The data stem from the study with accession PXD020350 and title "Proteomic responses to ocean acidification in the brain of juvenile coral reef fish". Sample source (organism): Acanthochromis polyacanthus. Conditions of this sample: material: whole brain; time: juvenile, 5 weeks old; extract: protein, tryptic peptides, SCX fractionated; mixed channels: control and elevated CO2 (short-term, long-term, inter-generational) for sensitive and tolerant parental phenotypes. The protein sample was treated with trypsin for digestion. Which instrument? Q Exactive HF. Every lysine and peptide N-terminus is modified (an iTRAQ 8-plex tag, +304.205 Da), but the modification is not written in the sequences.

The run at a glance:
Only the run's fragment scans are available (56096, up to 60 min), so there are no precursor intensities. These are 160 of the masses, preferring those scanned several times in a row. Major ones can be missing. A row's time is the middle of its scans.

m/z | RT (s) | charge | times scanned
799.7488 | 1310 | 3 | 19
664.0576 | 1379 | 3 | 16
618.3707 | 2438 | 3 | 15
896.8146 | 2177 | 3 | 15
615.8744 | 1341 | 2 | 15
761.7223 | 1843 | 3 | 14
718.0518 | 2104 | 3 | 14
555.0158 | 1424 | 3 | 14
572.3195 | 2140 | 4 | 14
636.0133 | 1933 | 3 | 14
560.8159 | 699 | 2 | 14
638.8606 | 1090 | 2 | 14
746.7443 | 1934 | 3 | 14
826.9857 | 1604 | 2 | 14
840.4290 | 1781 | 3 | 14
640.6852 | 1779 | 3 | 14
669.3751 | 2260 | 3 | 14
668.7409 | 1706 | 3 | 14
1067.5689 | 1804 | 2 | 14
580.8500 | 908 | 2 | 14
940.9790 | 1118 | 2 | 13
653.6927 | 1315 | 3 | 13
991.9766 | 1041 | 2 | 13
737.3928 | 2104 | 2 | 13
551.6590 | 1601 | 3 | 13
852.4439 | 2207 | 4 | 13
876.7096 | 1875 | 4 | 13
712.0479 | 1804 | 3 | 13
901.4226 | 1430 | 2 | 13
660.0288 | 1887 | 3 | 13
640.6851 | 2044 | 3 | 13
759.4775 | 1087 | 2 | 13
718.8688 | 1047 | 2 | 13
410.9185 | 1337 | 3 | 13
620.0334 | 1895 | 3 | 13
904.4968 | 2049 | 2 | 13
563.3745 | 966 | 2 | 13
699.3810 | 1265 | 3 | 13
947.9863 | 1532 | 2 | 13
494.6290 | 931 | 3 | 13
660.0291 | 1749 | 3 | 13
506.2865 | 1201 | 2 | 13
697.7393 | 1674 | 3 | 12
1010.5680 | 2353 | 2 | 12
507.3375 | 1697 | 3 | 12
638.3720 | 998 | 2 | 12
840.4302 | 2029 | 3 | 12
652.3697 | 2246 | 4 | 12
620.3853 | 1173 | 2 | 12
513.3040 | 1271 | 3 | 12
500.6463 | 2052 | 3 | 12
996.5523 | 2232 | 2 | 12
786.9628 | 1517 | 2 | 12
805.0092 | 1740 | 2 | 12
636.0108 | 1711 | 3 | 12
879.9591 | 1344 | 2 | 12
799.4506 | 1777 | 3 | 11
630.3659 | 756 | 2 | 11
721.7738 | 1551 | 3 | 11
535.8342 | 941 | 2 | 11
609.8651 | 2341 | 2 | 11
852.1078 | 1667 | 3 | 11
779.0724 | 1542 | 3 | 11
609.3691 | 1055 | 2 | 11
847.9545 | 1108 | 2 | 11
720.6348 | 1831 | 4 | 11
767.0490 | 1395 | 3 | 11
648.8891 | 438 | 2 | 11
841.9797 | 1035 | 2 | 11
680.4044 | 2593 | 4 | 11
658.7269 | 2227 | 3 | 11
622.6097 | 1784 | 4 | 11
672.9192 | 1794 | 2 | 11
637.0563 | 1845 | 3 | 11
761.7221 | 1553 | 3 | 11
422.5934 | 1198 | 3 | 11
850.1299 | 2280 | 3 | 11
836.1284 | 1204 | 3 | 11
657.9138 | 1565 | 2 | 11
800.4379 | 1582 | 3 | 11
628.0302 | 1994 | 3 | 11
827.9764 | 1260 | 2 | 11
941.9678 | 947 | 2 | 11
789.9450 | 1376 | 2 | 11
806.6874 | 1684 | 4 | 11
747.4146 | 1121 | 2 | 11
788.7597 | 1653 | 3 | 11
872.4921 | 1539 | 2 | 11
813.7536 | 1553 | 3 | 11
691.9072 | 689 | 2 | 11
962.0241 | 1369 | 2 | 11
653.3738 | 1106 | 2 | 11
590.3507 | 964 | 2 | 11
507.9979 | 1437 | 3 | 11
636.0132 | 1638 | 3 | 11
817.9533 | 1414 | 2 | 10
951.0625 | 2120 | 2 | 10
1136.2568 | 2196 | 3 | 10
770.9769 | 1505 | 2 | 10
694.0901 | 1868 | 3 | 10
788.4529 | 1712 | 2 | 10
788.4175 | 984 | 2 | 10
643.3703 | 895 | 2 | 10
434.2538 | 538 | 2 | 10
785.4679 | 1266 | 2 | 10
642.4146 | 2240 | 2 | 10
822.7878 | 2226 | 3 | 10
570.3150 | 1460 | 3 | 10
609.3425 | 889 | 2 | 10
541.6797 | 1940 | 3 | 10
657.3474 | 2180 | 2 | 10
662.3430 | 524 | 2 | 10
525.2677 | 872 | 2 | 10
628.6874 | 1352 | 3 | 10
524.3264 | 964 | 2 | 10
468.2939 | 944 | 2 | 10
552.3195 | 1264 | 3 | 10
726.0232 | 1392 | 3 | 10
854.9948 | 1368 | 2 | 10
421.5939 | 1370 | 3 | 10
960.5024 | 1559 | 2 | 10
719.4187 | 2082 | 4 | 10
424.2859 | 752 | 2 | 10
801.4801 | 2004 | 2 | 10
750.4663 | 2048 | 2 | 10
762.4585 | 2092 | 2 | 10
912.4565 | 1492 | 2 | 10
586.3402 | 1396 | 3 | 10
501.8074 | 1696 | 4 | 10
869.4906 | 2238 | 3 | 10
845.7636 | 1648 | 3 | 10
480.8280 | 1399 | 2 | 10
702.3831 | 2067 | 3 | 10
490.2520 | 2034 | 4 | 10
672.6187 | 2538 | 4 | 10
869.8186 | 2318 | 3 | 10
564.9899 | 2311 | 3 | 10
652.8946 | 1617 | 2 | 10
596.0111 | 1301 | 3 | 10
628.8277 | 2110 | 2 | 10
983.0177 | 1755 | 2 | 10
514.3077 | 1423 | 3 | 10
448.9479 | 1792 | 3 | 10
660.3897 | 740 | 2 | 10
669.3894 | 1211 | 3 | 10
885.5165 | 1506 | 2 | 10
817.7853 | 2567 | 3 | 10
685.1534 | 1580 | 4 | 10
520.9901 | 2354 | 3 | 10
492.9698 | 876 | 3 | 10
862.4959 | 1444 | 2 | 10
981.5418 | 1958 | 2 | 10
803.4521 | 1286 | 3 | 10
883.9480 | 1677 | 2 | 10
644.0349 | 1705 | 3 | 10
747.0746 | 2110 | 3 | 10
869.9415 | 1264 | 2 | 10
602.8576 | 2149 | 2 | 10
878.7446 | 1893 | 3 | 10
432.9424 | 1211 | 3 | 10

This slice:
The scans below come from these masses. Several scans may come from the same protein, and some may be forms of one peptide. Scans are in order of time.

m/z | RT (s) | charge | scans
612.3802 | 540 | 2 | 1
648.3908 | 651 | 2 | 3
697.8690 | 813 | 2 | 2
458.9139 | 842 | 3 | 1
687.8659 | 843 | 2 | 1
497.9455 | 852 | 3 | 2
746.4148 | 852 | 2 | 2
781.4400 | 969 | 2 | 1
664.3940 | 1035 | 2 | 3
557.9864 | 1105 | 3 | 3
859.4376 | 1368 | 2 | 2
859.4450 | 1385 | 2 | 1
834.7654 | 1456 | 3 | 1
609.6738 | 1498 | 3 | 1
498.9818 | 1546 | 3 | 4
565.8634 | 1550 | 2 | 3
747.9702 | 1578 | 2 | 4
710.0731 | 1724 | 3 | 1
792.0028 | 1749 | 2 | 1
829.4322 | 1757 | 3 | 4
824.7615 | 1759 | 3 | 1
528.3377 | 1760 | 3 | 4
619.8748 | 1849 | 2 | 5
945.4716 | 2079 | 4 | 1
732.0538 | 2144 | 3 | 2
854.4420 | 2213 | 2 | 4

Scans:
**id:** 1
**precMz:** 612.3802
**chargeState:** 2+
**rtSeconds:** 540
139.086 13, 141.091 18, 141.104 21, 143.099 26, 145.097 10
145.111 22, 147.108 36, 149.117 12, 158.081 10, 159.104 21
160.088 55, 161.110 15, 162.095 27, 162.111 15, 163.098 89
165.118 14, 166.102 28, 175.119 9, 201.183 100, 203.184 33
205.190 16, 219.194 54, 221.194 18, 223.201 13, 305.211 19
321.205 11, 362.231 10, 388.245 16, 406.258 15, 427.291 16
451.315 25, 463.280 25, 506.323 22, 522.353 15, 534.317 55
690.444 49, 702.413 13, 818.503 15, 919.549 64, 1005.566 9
What each peak is:
y1: 451.32
y2: 522.35
y4: 690.44
y6: 818.50
b1: 406.26
b2: 463.28
b3: 534.32
b5: 702.41
a3: 506.32
whole tag: 305.21
Possible sequences: {"TGAPAAK": "99%"}

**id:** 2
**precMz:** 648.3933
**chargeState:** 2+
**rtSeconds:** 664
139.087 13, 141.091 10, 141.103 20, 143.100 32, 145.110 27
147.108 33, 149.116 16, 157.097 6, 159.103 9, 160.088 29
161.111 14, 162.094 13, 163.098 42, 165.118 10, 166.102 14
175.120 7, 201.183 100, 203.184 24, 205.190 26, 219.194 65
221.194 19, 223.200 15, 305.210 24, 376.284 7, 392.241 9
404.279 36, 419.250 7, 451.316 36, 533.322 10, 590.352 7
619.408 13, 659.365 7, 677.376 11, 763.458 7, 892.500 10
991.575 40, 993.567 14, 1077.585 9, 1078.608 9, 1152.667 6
What each peak is:
y1: 451.32
y3: 619.41
y5: 763.46
y6: 892.50
b1: 404.28
b2: 533.32
b4: 677.38
b4-18: 659.37
a1: 376.28
whole tag: 305.21
Possible sequences: {"VEGSPAK": "99%"}

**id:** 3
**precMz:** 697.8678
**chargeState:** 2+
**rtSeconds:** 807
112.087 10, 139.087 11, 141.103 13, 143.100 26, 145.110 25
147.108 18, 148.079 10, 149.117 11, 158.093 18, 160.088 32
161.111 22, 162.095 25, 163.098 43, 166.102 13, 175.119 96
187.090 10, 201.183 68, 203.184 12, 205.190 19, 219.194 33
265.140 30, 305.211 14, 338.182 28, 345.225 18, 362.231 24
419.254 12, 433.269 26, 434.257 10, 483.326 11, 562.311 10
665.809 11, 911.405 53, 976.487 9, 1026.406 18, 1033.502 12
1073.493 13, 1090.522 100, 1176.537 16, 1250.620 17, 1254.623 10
What each peak is:
y1: 175.12
y3: 345.23
y8: 976.49
y9: 1033.50
b1: 362.23
b2: 419.25
y1-17: 158.09
b8-17: 1090.52
Imm-R-17: 112.09
whole tag: 305.21
Possible sequences: {"GGPNYQEGLR": "90%"}

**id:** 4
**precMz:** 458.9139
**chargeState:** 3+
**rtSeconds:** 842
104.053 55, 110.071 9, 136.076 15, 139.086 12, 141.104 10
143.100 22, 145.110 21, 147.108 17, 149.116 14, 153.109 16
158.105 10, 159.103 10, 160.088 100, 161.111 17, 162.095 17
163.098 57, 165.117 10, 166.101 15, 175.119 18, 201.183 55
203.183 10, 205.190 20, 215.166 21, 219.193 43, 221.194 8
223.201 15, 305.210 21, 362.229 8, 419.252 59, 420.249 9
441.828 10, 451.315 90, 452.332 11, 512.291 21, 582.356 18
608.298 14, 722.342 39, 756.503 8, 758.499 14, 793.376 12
What each peak is:
y1: 451.32
y2: 582.36
b1: 419.25
b4: 722.34
b5: 793.38
Imm-M: 104.05
whole tag: 305.21
Possible sequences: {"NMGDAMK": "99%"}

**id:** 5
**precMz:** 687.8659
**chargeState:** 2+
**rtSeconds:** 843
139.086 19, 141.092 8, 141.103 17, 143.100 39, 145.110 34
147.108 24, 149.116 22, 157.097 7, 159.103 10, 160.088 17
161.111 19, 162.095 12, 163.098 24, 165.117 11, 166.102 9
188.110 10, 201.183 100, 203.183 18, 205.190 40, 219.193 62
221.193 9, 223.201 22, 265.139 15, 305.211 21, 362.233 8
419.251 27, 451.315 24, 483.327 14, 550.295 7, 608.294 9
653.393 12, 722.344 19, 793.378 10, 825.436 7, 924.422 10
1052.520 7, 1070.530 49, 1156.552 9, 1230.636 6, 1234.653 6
Same neutral mass as scan 4, at another charge and at about the same time. Recurring here: that scan's b1, b4, b5 and y1.
What each peak is:
y1: 451.32
y3: 653.39
y5: 825.44
b1: 419.25
b2: 550.30
b4: 722.34
b5: 793.38
b6: 924.42
whole tag: 305.21
Possible sequences: {"NMGDAMK": "90%"}

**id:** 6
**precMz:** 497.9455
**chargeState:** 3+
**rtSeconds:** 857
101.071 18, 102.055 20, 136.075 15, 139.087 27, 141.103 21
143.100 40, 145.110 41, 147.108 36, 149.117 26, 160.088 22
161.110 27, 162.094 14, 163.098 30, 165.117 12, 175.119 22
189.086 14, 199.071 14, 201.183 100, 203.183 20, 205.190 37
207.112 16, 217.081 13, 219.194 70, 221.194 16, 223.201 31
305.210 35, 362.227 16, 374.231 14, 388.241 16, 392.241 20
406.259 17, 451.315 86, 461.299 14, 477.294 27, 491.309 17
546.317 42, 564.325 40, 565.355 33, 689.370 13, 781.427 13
What each peak is:
y1: 451.32
y2: 565.36
y4: 781.43
b1: 406.26
b2: 477.29
b3: 564.33
b3-18: 546.32
Imm-E: 102.06
whole tag: 305.21
Possible sequences: {"TASFSENK": "99%"}

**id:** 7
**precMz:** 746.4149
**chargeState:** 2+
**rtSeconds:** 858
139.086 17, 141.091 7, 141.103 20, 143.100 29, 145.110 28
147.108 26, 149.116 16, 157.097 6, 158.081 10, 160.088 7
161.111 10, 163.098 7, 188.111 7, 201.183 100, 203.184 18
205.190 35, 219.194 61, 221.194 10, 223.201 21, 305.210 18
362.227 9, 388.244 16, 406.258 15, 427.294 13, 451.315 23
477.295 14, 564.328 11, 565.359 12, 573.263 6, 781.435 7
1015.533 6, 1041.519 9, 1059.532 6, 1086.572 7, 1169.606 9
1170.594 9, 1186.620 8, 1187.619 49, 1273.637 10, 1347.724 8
The same neutral mass as scan 6, at another charge and at about the same time. The peaks in common include scan 6's b1, b2, b3, y1, y2 and y4.
What each peak is:
y1: 451.32
y2: 565.36
y4: 781.44
y6: 1015.53
y7: 1086.57
b1: 406.26
b2: 477.30
b3: 564.33
b7: 1041.52
whole tag: 305.21
Possible sequences: {"TASFSENK": "90%"}

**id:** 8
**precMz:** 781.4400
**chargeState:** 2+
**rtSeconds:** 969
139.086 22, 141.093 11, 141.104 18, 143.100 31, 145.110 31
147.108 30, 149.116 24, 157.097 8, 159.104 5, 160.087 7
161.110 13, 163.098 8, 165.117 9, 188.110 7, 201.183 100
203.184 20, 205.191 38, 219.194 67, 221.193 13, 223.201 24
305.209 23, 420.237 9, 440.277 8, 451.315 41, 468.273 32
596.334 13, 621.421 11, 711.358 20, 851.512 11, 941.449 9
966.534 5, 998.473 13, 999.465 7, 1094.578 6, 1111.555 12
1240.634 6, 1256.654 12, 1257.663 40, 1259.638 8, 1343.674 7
What each peak is:
y1: 451.32
y3: 621.42
y5: 851.51
y6: 966.53
y7: 1094.58
b1: 468.27
b2: 596.33
b3: 711.36
b5: 941.45
b6: 998.47
b7: 1111.56
a1: 440.28
whole tag: 305.21
Possible sequences: {"YQDTEGIK": "99%"}

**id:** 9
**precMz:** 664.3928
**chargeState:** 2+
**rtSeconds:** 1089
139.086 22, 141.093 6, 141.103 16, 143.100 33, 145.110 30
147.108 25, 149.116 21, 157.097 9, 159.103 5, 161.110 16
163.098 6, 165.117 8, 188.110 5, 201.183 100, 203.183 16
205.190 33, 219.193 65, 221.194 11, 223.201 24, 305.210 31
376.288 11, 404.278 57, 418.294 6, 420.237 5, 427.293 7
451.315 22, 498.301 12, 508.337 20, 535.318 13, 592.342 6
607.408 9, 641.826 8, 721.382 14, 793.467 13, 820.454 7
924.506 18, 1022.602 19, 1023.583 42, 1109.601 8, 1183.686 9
What each peak is:
y1: 451.32
y2: 508.34
y3: 607.41
y5: 793.47
y6: 924.51
b1: 404.28
b2: 535.32
b3: 592.34
b4: 721.38
b5: 820.45
a1: 376.29
whole tag: 305.21
Possible sequences: {"VMGEVGK": "99%"}

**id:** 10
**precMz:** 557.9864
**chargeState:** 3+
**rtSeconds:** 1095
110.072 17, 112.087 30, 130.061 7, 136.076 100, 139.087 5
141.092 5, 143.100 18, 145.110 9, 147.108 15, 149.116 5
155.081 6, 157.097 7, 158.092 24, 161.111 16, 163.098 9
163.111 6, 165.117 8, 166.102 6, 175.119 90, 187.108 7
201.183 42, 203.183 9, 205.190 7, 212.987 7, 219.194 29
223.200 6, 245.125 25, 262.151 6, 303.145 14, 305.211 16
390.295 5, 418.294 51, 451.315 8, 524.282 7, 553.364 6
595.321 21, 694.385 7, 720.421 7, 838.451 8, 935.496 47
What each peak is:
y1: 175.12
y2: 262.15
y4: 524.28
y5: 595.32
y6: 694.39
y8: 838.45
y9: 935.50
b1: 418.29
y1-17: 158.09
y2-17: 245.13
b3-17: 720.42
a1: 390.30
a2: 553.36
int PG: 155.08
int SV: 187.11
Imm-R-17: 112.09
Imm-Y: 136.08
whole tag: 305.21
Possible sequences: {"LYRPGSVAYVSR": "99%"}

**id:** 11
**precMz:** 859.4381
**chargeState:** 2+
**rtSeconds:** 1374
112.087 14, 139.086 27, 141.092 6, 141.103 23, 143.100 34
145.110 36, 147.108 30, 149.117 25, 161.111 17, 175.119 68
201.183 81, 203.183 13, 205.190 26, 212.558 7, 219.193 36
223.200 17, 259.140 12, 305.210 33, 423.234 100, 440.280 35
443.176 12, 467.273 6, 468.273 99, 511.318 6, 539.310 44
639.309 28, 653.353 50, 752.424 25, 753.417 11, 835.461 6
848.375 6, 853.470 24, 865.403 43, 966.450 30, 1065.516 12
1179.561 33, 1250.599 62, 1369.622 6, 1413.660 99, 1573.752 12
What each peak is:
y1: 175.12
y3: 423.23
y5: 639.31
y7: 865.40
y8: 966.45
y9: 1065.52
y10: 1179.56
y11: 1250.60
b1: 468.27
b2: 539.31
b3: 653.35
b4: 752.42
b5: 853.47
y2-17: 259.14
y7-17: 848.38
b5-18: 835.46
a1: 440.28
a2: 511.32
int PETD: 443.18
Imm-R-17: 112.09
whole tag: 305.21
Possible sequences: {"YANVTPETDFTR": "99%"}

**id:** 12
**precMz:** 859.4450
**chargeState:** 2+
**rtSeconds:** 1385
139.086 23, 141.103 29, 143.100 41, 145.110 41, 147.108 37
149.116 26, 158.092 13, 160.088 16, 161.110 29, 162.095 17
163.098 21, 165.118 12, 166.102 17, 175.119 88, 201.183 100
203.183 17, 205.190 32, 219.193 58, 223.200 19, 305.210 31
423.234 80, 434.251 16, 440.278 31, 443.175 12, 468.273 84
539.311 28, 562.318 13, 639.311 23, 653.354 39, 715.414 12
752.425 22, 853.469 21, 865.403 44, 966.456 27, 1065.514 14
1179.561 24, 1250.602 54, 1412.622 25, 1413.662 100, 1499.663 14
Same precursor as scan 11 and at about the same time. Shared peaks include scan 11's y1, y3, y5, y7, y8, y9, y10 and y11.
What each peak is:
y1: 175.12
y3: 423.23
y5: 639.31
y7: 865.40
y8: 966.46
y9: 1065.51
y10: 1179.56
y11: 1250.60
b1: 468.27
b2: 539.31
b3: 653.35
b4: 752.43
b5: 853.47
y1-17: 158.09
a1: 440.28
int PETD: 443.18
whole tag: 305.21
Possible sequences: {"YANVTPETDFTR": "90%"}

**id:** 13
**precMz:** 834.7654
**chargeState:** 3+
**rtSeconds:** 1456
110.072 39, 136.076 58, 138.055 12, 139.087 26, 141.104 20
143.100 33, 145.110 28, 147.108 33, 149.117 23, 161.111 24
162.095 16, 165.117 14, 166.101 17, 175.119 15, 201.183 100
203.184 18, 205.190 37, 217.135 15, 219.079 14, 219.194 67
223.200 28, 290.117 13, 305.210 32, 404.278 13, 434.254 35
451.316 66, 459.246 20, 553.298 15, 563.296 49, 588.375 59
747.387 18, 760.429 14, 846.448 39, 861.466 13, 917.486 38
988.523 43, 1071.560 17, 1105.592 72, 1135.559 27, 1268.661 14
What each peak is:
y1: 451.32
y2: 588.38
y4: 760.43
y5: 861.47
y7: 1105.59
y7(2+): 553.30
y8: 1268.66
b1: 434.25
b2: 563.30
b4: 747.39
b5: 846.45
b6: 917.49
b7: 988.52
b8: 1135.56
b8-64: 1071.56
int AM[Oxidation]: 219.08
int AAM[Oxidation]: 290.12
Imm-H: 110.07
Imm-Y: 136.08
whole tag: 305.21
Possible sequences: {"EEPSVAAM[Oxidation]VYPFTGDHK": "99%"}

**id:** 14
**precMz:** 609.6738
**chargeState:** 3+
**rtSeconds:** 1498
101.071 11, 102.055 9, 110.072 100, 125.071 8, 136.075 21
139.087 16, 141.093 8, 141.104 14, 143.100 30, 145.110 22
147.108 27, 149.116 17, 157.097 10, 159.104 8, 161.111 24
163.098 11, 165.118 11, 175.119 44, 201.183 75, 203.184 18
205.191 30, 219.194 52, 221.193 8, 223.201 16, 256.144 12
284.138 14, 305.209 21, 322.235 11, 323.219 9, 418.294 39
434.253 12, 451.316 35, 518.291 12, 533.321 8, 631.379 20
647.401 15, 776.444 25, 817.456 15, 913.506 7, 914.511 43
What each peak is:
y1: 175.12
y4: 518.29
y5: 631.38
y6: 817.46
y7: 914.51
b1: 418.29
b3: 647.40
b4: 776.44
b5: 913.51
Imm-Q: 101.07
Imm-E: 102.06
Imm-H: 110.07
Possible sequences: {"LTQEHPWLLTER": "99%"}

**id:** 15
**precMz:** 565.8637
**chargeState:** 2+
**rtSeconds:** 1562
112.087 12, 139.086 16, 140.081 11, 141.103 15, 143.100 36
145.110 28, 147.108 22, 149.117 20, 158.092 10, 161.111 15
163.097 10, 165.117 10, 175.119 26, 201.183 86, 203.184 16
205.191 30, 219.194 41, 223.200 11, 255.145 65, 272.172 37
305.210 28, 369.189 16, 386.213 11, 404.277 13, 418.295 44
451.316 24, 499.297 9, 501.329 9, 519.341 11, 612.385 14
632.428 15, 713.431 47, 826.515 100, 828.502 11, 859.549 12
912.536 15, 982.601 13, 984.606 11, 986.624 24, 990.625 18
What each peak is:
y1: 175.12
y2: 272.17
y3: 386.21
y4: 499.30
y5: 612.39
y6: 713.43
b1: 418.30
b2: 519.34
b3: 632.43
b5: 859.55
y1-17: 158.09
y2-17: 255.15
y3-17: 369.19
b2-18: 501.33
Imm-R-17: 112.09
whole tag: 305.21
Possible sequences: {"LTLLNPR": "99%"}

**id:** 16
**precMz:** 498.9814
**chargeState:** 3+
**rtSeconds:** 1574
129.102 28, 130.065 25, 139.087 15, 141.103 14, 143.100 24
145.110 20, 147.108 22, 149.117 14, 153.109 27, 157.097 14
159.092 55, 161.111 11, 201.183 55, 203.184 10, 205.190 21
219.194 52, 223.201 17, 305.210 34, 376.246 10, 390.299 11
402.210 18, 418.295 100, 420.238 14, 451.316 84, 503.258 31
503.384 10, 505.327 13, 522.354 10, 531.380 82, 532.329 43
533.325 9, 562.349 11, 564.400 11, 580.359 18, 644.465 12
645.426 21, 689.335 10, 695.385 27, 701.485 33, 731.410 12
What each peak is:
y1: 451.32
y2: 580.36
y3: 695.39
b1: 418.30
b2: 531.38
b3: 644.47
b4: 701.49
y2-18: 562.35
a1: 390.30
a2: 503.38
whole tag: 305.21
Possible sequences: {"LLIGVDEK": "99%"}

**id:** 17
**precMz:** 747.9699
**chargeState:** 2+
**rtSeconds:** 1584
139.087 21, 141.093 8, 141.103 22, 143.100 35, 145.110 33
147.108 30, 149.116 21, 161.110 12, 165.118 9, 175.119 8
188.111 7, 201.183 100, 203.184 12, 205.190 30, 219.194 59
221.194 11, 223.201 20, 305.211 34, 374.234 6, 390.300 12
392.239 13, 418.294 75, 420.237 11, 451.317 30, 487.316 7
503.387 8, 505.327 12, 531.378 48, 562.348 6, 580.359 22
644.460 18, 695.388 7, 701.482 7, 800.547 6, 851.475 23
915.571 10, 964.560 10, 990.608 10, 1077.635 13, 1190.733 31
Same neutral mass as scan 16, at another charge and at about the same time. The peaks in common include scan 16's b1, b2, b3, b4, y1, y2 and y3.
What each peak is:
y1: 451.32
y2: 580.36
y3: 695.39
y5: 851.48
y6: 964.56
y7: 1077.64
b1: 418.29
b2: 531.38
b3: 644.46
b4: 701.48
b5: 800.55
b6: 915.57
y2-18: 562.35
a1: 390.30
a2: 503.39
whole tag: 305.21
Possible sequences: {"LLIGVDEK": "99%"}

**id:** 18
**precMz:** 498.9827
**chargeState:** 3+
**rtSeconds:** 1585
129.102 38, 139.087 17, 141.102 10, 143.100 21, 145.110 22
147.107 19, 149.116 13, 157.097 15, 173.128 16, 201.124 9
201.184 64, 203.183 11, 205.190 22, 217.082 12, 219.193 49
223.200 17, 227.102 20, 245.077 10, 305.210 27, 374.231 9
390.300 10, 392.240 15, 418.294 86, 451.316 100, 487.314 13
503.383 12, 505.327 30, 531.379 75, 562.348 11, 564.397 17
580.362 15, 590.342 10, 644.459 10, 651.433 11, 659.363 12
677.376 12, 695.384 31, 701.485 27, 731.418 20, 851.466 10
The same neutral mass as scan 17, at another charge and at about the same time. Recurring here: that scan's b1, b2, b3, b4, y1, y2, y3 and y5.
What each peak is:
y1: 451.32
y2: 580.36
y3: 695.38
y5: 851.47
b1: 418.29
b2: 531.38
b3: 644.46
b4: 701.49
y2-18: 562.35
y3-18: 677.38
a1: 390.30
a2: 503.38
int GV-28: 129.10
int GV: 157.10
int DE-28: 217.08
int DE: 245.08
whole tag: 305.21
Possible sequences: {"LLIGVDEK": "99%"}

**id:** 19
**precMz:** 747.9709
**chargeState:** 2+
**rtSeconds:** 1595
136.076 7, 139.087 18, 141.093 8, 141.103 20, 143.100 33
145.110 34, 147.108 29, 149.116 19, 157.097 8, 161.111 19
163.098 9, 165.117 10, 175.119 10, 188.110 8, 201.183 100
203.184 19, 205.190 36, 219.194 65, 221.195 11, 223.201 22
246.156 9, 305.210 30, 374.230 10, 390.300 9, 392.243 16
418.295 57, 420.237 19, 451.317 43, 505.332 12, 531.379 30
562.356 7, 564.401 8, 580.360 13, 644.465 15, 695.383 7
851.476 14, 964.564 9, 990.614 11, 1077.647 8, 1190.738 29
Same neutral mass as scan 18, in a different charge state and at about the same time. Shared peaks include scan 18's b1, b2, b3, y1, y2, y3 and y5.
What each peak is:
y1: 451.32
y2: 580.36
y3: 695.38
y5: 851.48
y6: 964.56
y7: 1077.65
b1: 418.30
b2: 531.38
b3: 644.47
y2-18: 562.36
a1: 390.30
whole tag: 305.21
Possible sequences: {"LLIGVDEK": "99%"}

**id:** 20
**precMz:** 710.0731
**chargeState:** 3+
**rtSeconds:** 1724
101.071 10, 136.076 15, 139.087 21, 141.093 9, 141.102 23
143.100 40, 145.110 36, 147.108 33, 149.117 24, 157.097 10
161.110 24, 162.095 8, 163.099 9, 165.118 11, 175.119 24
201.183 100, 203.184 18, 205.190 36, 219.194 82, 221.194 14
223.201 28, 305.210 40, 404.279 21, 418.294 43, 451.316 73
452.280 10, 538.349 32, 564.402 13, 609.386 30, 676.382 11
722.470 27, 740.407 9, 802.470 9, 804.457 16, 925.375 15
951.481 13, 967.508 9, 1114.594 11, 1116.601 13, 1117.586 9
What each peak is:
y1: 451.32
y2: 538.35
y3: 609.39
y4: 722.47
b1: 418.29
b6: 804.46
b7: 951.48
whole tag: 305.21
Possible sequences: {"IGNTGGM[Oxidation]LDNILASK": "90%"}

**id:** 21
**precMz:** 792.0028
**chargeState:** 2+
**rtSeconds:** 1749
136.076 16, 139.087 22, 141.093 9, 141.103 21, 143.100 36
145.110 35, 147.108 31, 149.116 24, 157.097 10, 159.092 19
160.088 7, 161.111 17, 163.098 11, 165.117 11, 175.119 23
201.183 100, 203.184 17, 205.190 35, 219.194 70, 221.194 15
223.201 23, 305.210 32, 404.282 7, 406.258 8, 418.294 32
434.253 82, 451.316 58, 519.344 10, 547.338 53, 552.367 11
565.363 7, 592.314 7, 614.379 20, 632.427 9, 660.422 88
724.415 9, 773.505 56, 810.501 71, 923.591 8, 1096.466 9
What each peak is:
y1: 451.32
y2: 614.38
y4: 810.50
y5: 923.59
b1: 434.25
b2: 547.34
b3: 660.42
b4: 773.51
a1: 406.26
a2: 519.34
a3: 632.43
Imm-Y: 136.08
whole tag: 305.21
Possible sequences: {"EILLPVYK": "50%", "EILIPVYK": "50%"}
Mass alone cannot separate the I and L versions.

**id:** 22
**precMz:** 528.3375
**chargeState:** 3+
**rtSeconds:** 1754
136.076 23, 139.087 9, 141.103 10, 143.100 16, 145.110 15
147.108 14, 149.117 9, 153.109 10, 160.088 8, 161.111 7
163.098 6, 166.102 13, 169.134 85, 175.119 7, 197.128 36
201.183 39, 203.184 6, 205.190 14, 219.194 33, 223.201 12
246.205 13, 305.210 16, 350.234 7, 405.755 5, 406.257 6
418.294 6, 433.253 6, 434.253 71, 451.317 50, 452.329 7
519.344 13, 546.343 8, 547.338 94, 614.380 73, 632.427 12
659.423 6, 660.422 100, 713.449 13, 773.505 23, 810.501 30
What each peak is:
y1: 451.32
y2: 614.38
y3: 713.45
y4: 810.50
y4(2+): 405.76
b1: 434.25
b2: 547.34
b3: 660.42
b4: 773.51
a1: 406.26
a2: 519.34
a3: 632.43
int PV-28: 169.13
int PV: 197.13
Imm-Y: 136.08
whole tag: 305.21
Possible sequences: {"EILLPVYK": "50%", "EILIPVYK": "50%"}
Mass alone cannot separate the I and L versions.

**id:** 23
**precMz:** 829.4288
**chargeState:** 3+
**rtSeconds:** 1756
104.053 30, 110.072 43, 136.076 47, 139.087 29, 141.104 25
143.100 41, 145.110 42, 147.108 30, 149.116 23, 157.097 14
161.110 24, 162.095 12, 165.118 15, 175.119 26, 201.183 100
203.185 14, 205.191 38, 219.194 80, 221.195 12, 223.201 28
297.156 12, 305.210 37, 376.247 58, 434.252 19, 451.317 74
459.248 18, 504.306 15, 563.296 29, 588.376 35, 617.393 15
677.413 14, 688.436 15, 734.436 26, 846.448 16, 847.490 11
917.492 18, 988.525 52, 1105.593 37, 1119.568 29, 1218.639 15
Compared with scan 13, this peptide measures about 16.01 Da lighter. Shared peaks include that scan's b1, b2, b5, b6, b7, y1, y2 and y7. Moved by the same mass: that scan's b8 to 1119.57.
What each peak is:
y1: 451.32
y2: 588.38
y7: 1105.59
b1: 434.25
b2: 563.30
b5: 846.45
b6: 917.49
b7: 988.53
b8: 1119.57
b9: 1218.64
Imm-M: 104.05
Imm-H: 110.07
Imm-Y: 136.08
whole tag: 305.21
Possible sequences: {"EEPSVAAMVYPFTGDHK": "99%"}

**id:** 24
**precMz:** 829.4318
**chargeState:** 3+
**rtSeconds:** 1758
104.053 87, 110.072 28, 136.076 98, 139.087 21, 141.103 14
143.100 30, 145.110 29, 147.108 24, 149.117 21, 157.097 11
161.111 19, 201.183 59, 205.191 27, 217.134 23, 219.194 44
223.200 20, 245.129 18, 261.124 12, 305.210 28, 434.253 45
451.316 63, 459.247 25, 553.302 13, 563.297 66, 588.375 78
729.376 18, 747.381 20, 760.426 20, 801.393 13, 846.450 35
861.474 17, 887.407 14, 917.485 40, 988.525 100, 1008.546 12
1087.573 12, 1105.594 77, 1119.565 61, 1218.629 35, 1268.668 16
Same precursor as scan 23 and at about the same time. The peaks in common include scan 23's b5, b6, b7, b8, b9, y1, y2 and y7.
What each peak is:
y1: 451.32
y2: 588.38
y4: 760.43
y5: 861.47
y6: 1008.55
y7: 1105.59
y7(2+): 553.30
y8: 1268.67
b1: 434.25
b2: 563.30
b4: 747.38
b5: 846.45
b6: 917.49
b7: 988.53
b8: 1119.57
b9: 1218.63
y7-18: 1087.57
b4-18: 729.38
int PF-28: 217.13
int PF: 245.13
int YP: 261.12
Imm-M: 104.05
Imm-H: 110.07
Imm-Y: 136.08
whole tag: 305.21
Possible sequences: {"EEPSVAAMVYPFTGDHK": "99%"}

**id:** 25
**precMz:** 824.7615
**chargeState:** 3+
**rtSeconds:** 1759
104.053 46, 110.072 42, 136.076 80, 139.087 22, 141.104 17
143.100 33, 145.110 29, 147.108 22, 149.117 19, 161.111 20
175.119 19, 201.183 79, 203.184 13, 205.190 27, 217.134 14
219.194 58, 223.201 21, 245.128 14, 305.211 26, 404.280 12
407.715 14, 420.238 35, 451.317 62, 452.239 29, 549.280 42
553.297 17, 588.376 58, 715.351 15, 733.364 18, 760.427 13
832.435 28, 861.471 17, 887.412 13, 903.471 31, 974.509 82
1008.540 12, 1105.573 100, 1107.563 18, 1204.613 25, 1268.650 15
What each peak is:
y1: 451.32
y2: 588.38
y4: 760.43
y5: 861.47
y6: 1008.54
y7(2+): 553.30
y8: 1268.65
b1: 420.24
b2: 549.28
b4: 733.36
b5: 832.44
b6: 903.47
b7: 974.51
b9: 1204.61
b4-18: 715.35
int PF-28: 217.13
int PF: 245.13
Imm-M: 104.05
Imm-H: 110.07
Imm-Y: 136.08
whole tag: 305.21
Possible sequences: {"DEPSVAAMVYPFTGDHK": "99%"}

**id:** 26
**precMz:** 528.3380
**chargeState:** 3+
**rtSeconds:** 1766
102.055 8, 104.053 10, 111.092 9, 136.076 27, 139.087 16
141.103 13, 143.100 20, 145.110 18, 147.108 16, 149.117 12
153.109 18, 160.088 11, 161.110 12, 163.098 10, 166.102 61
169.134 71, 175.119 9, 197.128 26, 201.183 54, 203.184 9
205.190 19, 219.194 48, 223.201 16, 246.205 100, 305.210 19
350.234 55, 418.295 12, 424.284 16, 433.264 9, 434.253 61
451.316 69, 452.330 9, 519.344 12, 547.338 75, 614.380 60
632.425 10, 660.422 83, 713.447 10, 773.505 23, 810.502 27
What each peak is:
y1: 451.32
y2: 614.38
y3: 713.45
y4: 810.50
b1: 434.25
b2: 547.34
b3: 660.42
b4: 773.51
a2: 519.34
a3: 632.43
Imm-E: 102.06
Imm-Y: 136.08
whole tag: 305.21
Possible sequences: {"EILLPVYK": "50%", "EILIPVYK": "50%"}
Mass alone cannot separate the I and L versions.

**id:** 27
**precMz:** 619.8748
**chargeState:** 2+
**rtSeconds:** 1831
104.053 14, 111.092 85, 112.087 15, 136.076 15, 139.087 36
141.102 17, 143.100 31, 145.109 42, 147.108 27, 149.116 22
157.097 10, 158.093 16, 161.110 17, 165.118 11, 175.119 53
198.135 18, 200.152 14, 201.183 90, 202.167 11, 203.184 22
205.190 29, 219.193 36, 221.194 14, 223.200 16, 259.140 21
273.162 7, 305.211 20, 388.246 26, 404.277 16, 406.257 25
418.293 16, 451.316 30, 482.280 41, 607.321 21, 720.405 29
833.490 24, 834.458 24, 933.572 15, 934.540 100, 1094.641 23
What each peak is:
y1: 175.12
y5: 607.32
y6: 720.41
y7: 833.49
b1: 406.26
y1-17: 158.09
y2-17: 259.14
Imm-M: 104.05
Imm-R-17: 112.09
whole tag: 305.21
Possible sequences: {"TILSLMTR": "99%"}

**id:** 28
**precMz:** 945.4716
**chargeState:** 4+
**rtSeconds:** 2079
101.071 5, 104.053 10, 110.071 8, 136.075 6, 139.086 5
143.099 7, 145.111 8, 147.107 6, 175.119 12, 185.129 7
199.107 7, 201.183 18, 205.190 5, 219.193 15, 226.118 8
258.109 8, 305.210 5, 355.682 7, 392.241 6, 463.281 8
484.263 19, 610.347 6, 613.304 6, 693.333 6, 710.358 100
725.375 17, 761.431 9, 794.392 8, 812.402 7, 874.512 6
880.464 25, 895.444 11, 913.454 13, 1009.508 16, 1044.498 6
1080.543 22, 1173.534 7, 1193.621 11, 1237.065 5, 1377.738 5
What each peak is:
y1: 175.12
y4: 484.26
y5: 613.30
y6: 710.36
y6(2+): 355.68
y8: 880.46
y9: 1009.51
y10: 1080.54
y11: 1193.62
y13: 1377.74
b1: 392.24
b2: 463.28
b3: 610.35
b4: 725.38
b5: 812.40
b6: 913.45
b7: 1044.50
b8: 1173.53
b19(2+): 1237.07
y6-17: 693.33
b5-18: 794.39
b6-18: 895.44
int IA: 185.13
int PQ: 226.12
int AEG: 258.11
Imm-Q: 101.07
Imm-M: 104.05
Imm-H: 110.07
Imm-Y: 136.08
whole tag: 305.21
Possible sequences: {"SAFDSTMETM[Oxidation]QYPQIHTIAIIAEGIPEAHTR": "98%"}

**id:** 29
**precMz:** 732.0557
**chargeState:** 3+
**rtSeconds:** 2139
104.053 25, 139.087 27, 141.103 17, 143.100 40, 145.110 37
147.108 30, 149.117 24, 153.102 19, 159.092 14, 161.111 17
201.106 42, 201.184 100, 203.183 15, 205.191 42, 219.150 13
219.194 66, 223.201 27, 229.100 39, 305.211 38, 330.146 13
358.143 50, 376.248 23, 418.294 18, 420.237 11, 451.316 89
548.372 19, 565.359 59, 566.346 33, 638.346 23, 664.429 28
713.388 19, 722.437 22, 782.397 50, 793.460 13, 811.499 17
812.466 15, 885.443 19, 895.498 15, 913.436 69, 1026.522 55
What each peak is:
y1: 451.32
y2: 565.36
y3: 664.43
y4: 811.50
b1: 376.25
b3: 638.35
b5: 782.40
b6: 913.44
b7: 1026.52
a6: 885.44
int PME: 358.14
Imm-M: 104.05
whole tag: 305.21
Possible sequences: {"AFDSGMLPMEFVNK": "99%"}

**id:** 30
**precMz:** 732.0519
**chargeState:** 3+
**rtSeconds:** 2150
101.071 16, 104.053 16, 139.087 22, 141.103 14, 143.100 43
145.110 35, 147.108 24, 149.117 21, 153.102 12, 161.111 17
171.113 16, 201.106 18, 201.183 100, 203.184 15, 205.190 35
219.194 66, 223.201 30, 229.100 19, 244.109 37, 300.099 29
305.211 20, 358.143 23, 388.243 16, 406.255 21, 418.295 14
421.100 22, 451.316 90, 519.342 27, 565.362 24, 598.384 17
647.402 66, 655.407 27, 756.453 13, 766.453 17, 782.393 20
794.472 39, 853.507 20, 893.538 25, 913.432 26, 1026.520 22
The same precursor as scan 29 and at about the same time. Shared peaks include that scan's b5, b6, b7, y1 and y2.
What each peak is:
y1: 451.32
y2: 565.36
y4(2+): 406.26
b5: 782.39
b6: 913.43
b7: 1026.52
y3-17: 647.40
y4-17: 794.47
int PME: 358.14
Imm-M: 104.05
whole tag: 305.21
Possible sequences: {"AFDSGMLPMEFVNK": "90%"}

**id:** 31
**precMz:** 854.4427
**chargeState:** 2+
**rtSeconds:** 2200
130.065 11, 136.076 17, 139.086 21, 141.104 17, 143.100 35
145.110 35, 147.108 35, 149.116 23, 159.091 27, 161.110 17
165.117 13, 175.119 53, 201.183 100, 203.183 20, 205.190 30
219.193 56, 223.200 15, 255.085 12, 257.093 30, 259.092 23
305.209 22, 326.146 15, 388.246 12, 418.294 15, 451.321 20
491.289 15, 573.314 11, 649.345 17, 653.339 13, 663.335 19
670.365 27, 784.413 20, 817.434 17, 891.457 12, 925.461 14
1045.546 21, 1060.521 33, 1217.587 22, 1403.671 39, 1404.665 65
What each peak is:
y1: 175.12
y5: 573.31
y6: 670.37
y7: 817.43
y9: 1045.55
y11: 1217.59
b1: 491.29
b3: 663.34
b5: 891.46
y6-17: 653.34
Imm-W: 159.09
whole tag: 305.21
Possible sequences: {"WGDVEFPPPFGR": "99%"}

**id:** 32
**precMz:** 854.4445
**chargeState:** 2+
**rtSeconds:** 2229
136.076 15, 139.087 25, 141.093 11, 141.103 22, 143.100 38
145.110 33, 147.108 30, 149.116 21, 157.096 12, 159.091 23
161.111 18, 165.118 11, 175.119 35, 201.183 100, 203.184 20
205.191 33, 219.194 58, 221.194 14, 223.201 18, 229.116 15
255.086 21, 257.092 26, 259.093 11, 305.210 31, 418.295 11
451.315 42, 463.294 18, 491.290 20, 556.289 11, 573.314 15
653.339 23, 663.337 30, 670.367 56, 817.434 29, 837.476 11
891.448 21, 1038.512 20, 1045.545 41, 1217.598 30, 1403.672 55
The same precursor as scan 31 and at about the same time. Recurring here: scan 31's b3, b5, y1, y5, y6, y7, y9 and y11.
What each peak is:
y1: 175.12
y5: 573.31
y6: 670.37
y7: 817.43
y9: 1045.55
y11: 1217.60
b1: 491.29
b3: 663.34
b5: 891.45
b6: 1038.51
y5-17: 556.29
y6-17: 653.34
a1: 463.29
Imm-W: 159.09
whole tag: 305.21
Possible sequences: {"WGDVEFPPPFGR": "99%"}

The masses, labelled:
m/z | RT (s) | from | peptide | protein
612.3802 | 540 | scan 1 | TGAPAAK | ATP-citrate synthase (A0A3Q1GYE6)
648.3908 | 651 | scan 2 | VEGSPAK | ATP-citrate synthase (A0A3Q1GYE6)
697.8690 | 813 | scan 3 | GGPNYQEGLR | ATP-citrate synthase (A0A3Q1GYE6)
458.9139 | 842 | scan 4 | NMGDAMK | ATP-citrate synthase (A0A3Q1GYE6)
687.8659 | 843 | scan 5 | NMGDAMK | ATP-citrate synthase (A0A3Q1GYE6)
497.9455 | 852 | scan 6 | TASFSENK | ATP-citrate synthase (A0A3Q1GYE6)
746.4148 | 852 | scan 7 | TASFSENK | ATP-citrate synthase (A0A3Q1GYE6)
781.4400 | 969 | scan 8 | YQDTEGIK | a variant or close relative of ATP-citrate synthase (A0A3Q1GYE6)
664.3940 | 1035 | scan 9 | VMGEVGK | ATP-citrate synthase (A0A3Q1GYE6)
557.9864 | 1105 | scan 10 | LYRPGSVAYVSR | ATP-citrate synthase (A0A3Q1GYE6)
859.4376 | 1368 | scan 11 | YANVTPETDFTR | ATP-citrate synthase (A0A3Q1GYE6)
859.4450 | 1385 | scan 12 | YANVTPETDFTR | ATP-citrate synthase (A0A3Q1GYE6)
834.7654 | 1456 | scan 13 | EEPSVAAM[Oxidation]VYPFTGDHK | ATP-citrate synthase (A0A3Q1GYE6)
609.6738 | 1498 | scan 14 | LTQEHPWLLTER | a variant or close relative of ATP-citrate synthase (A0A3Q1GYE6)
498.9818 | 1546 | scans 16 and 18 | LLIGVDEK | ATP-citrate synthase (A0A3Q1GYE6)
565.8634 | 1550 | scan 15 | LTLLNPR | ATP-citrate synthase (A0A3Q1GYE6)
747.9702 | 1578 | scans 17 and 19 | LLIGVDEK | ATP-citrate synthase (A0A3Q1GYE6)
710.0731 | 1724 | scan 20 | IGNTGGM[Oxidation]LDNILASK | ATP-citrate synthase (A0A3Q1GYE6)
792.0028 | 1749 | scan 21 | EILLPVYK (I or L uncertain) | ATP-citrate synthase (A0A3Q1GYE6)
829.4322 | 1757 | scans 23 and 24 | EEPSVAAMVYPFTGDHK | ATP-citrate synthase (A0A3Q1GYE6)
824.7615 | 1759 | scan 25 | DEPSVAAMVYPFTGDHK | a variant or close relative of ATP-citrate synthase (A0A3Q1GYE6)
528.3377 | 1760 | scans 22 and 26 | EILLPVYK (I or L uncertain) | ATP-citrate synthase (A0A3Q1GYE6)
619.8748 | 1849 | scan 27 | TILSLMTR | ATP-citrate synthase (A0A3Q1GYE6)
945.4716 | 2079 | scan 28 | SAFDSTMETM[Oxidation]QYPQIHTIAIIAEGIPEAHTR | ATP-citrate synthase (A0A3Q1GYE6)
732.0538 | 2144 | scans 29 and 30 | AFDSGMLPMEFVNK | a variant or close relative of ATP-citrate synthase (A0A3Q1GYE6)
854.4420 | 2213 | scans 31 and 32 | WGDVEFPPPFGR | ATP-citrate synthase (A0A3Q1GYE6)

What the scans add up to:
- Scans 1, 2, 3, 4, 5, 6, 7, 8, 9, 10, 11, 12, 13, 14, 15, 16, 17, 18, 19, 20, 21, 22, 23, 24, 25, 26, 27, 28, 29, 30, 31 and 32: 20 peptides of ATP-citrate synthase (A0A3Q1GYE6) or of its close relatives.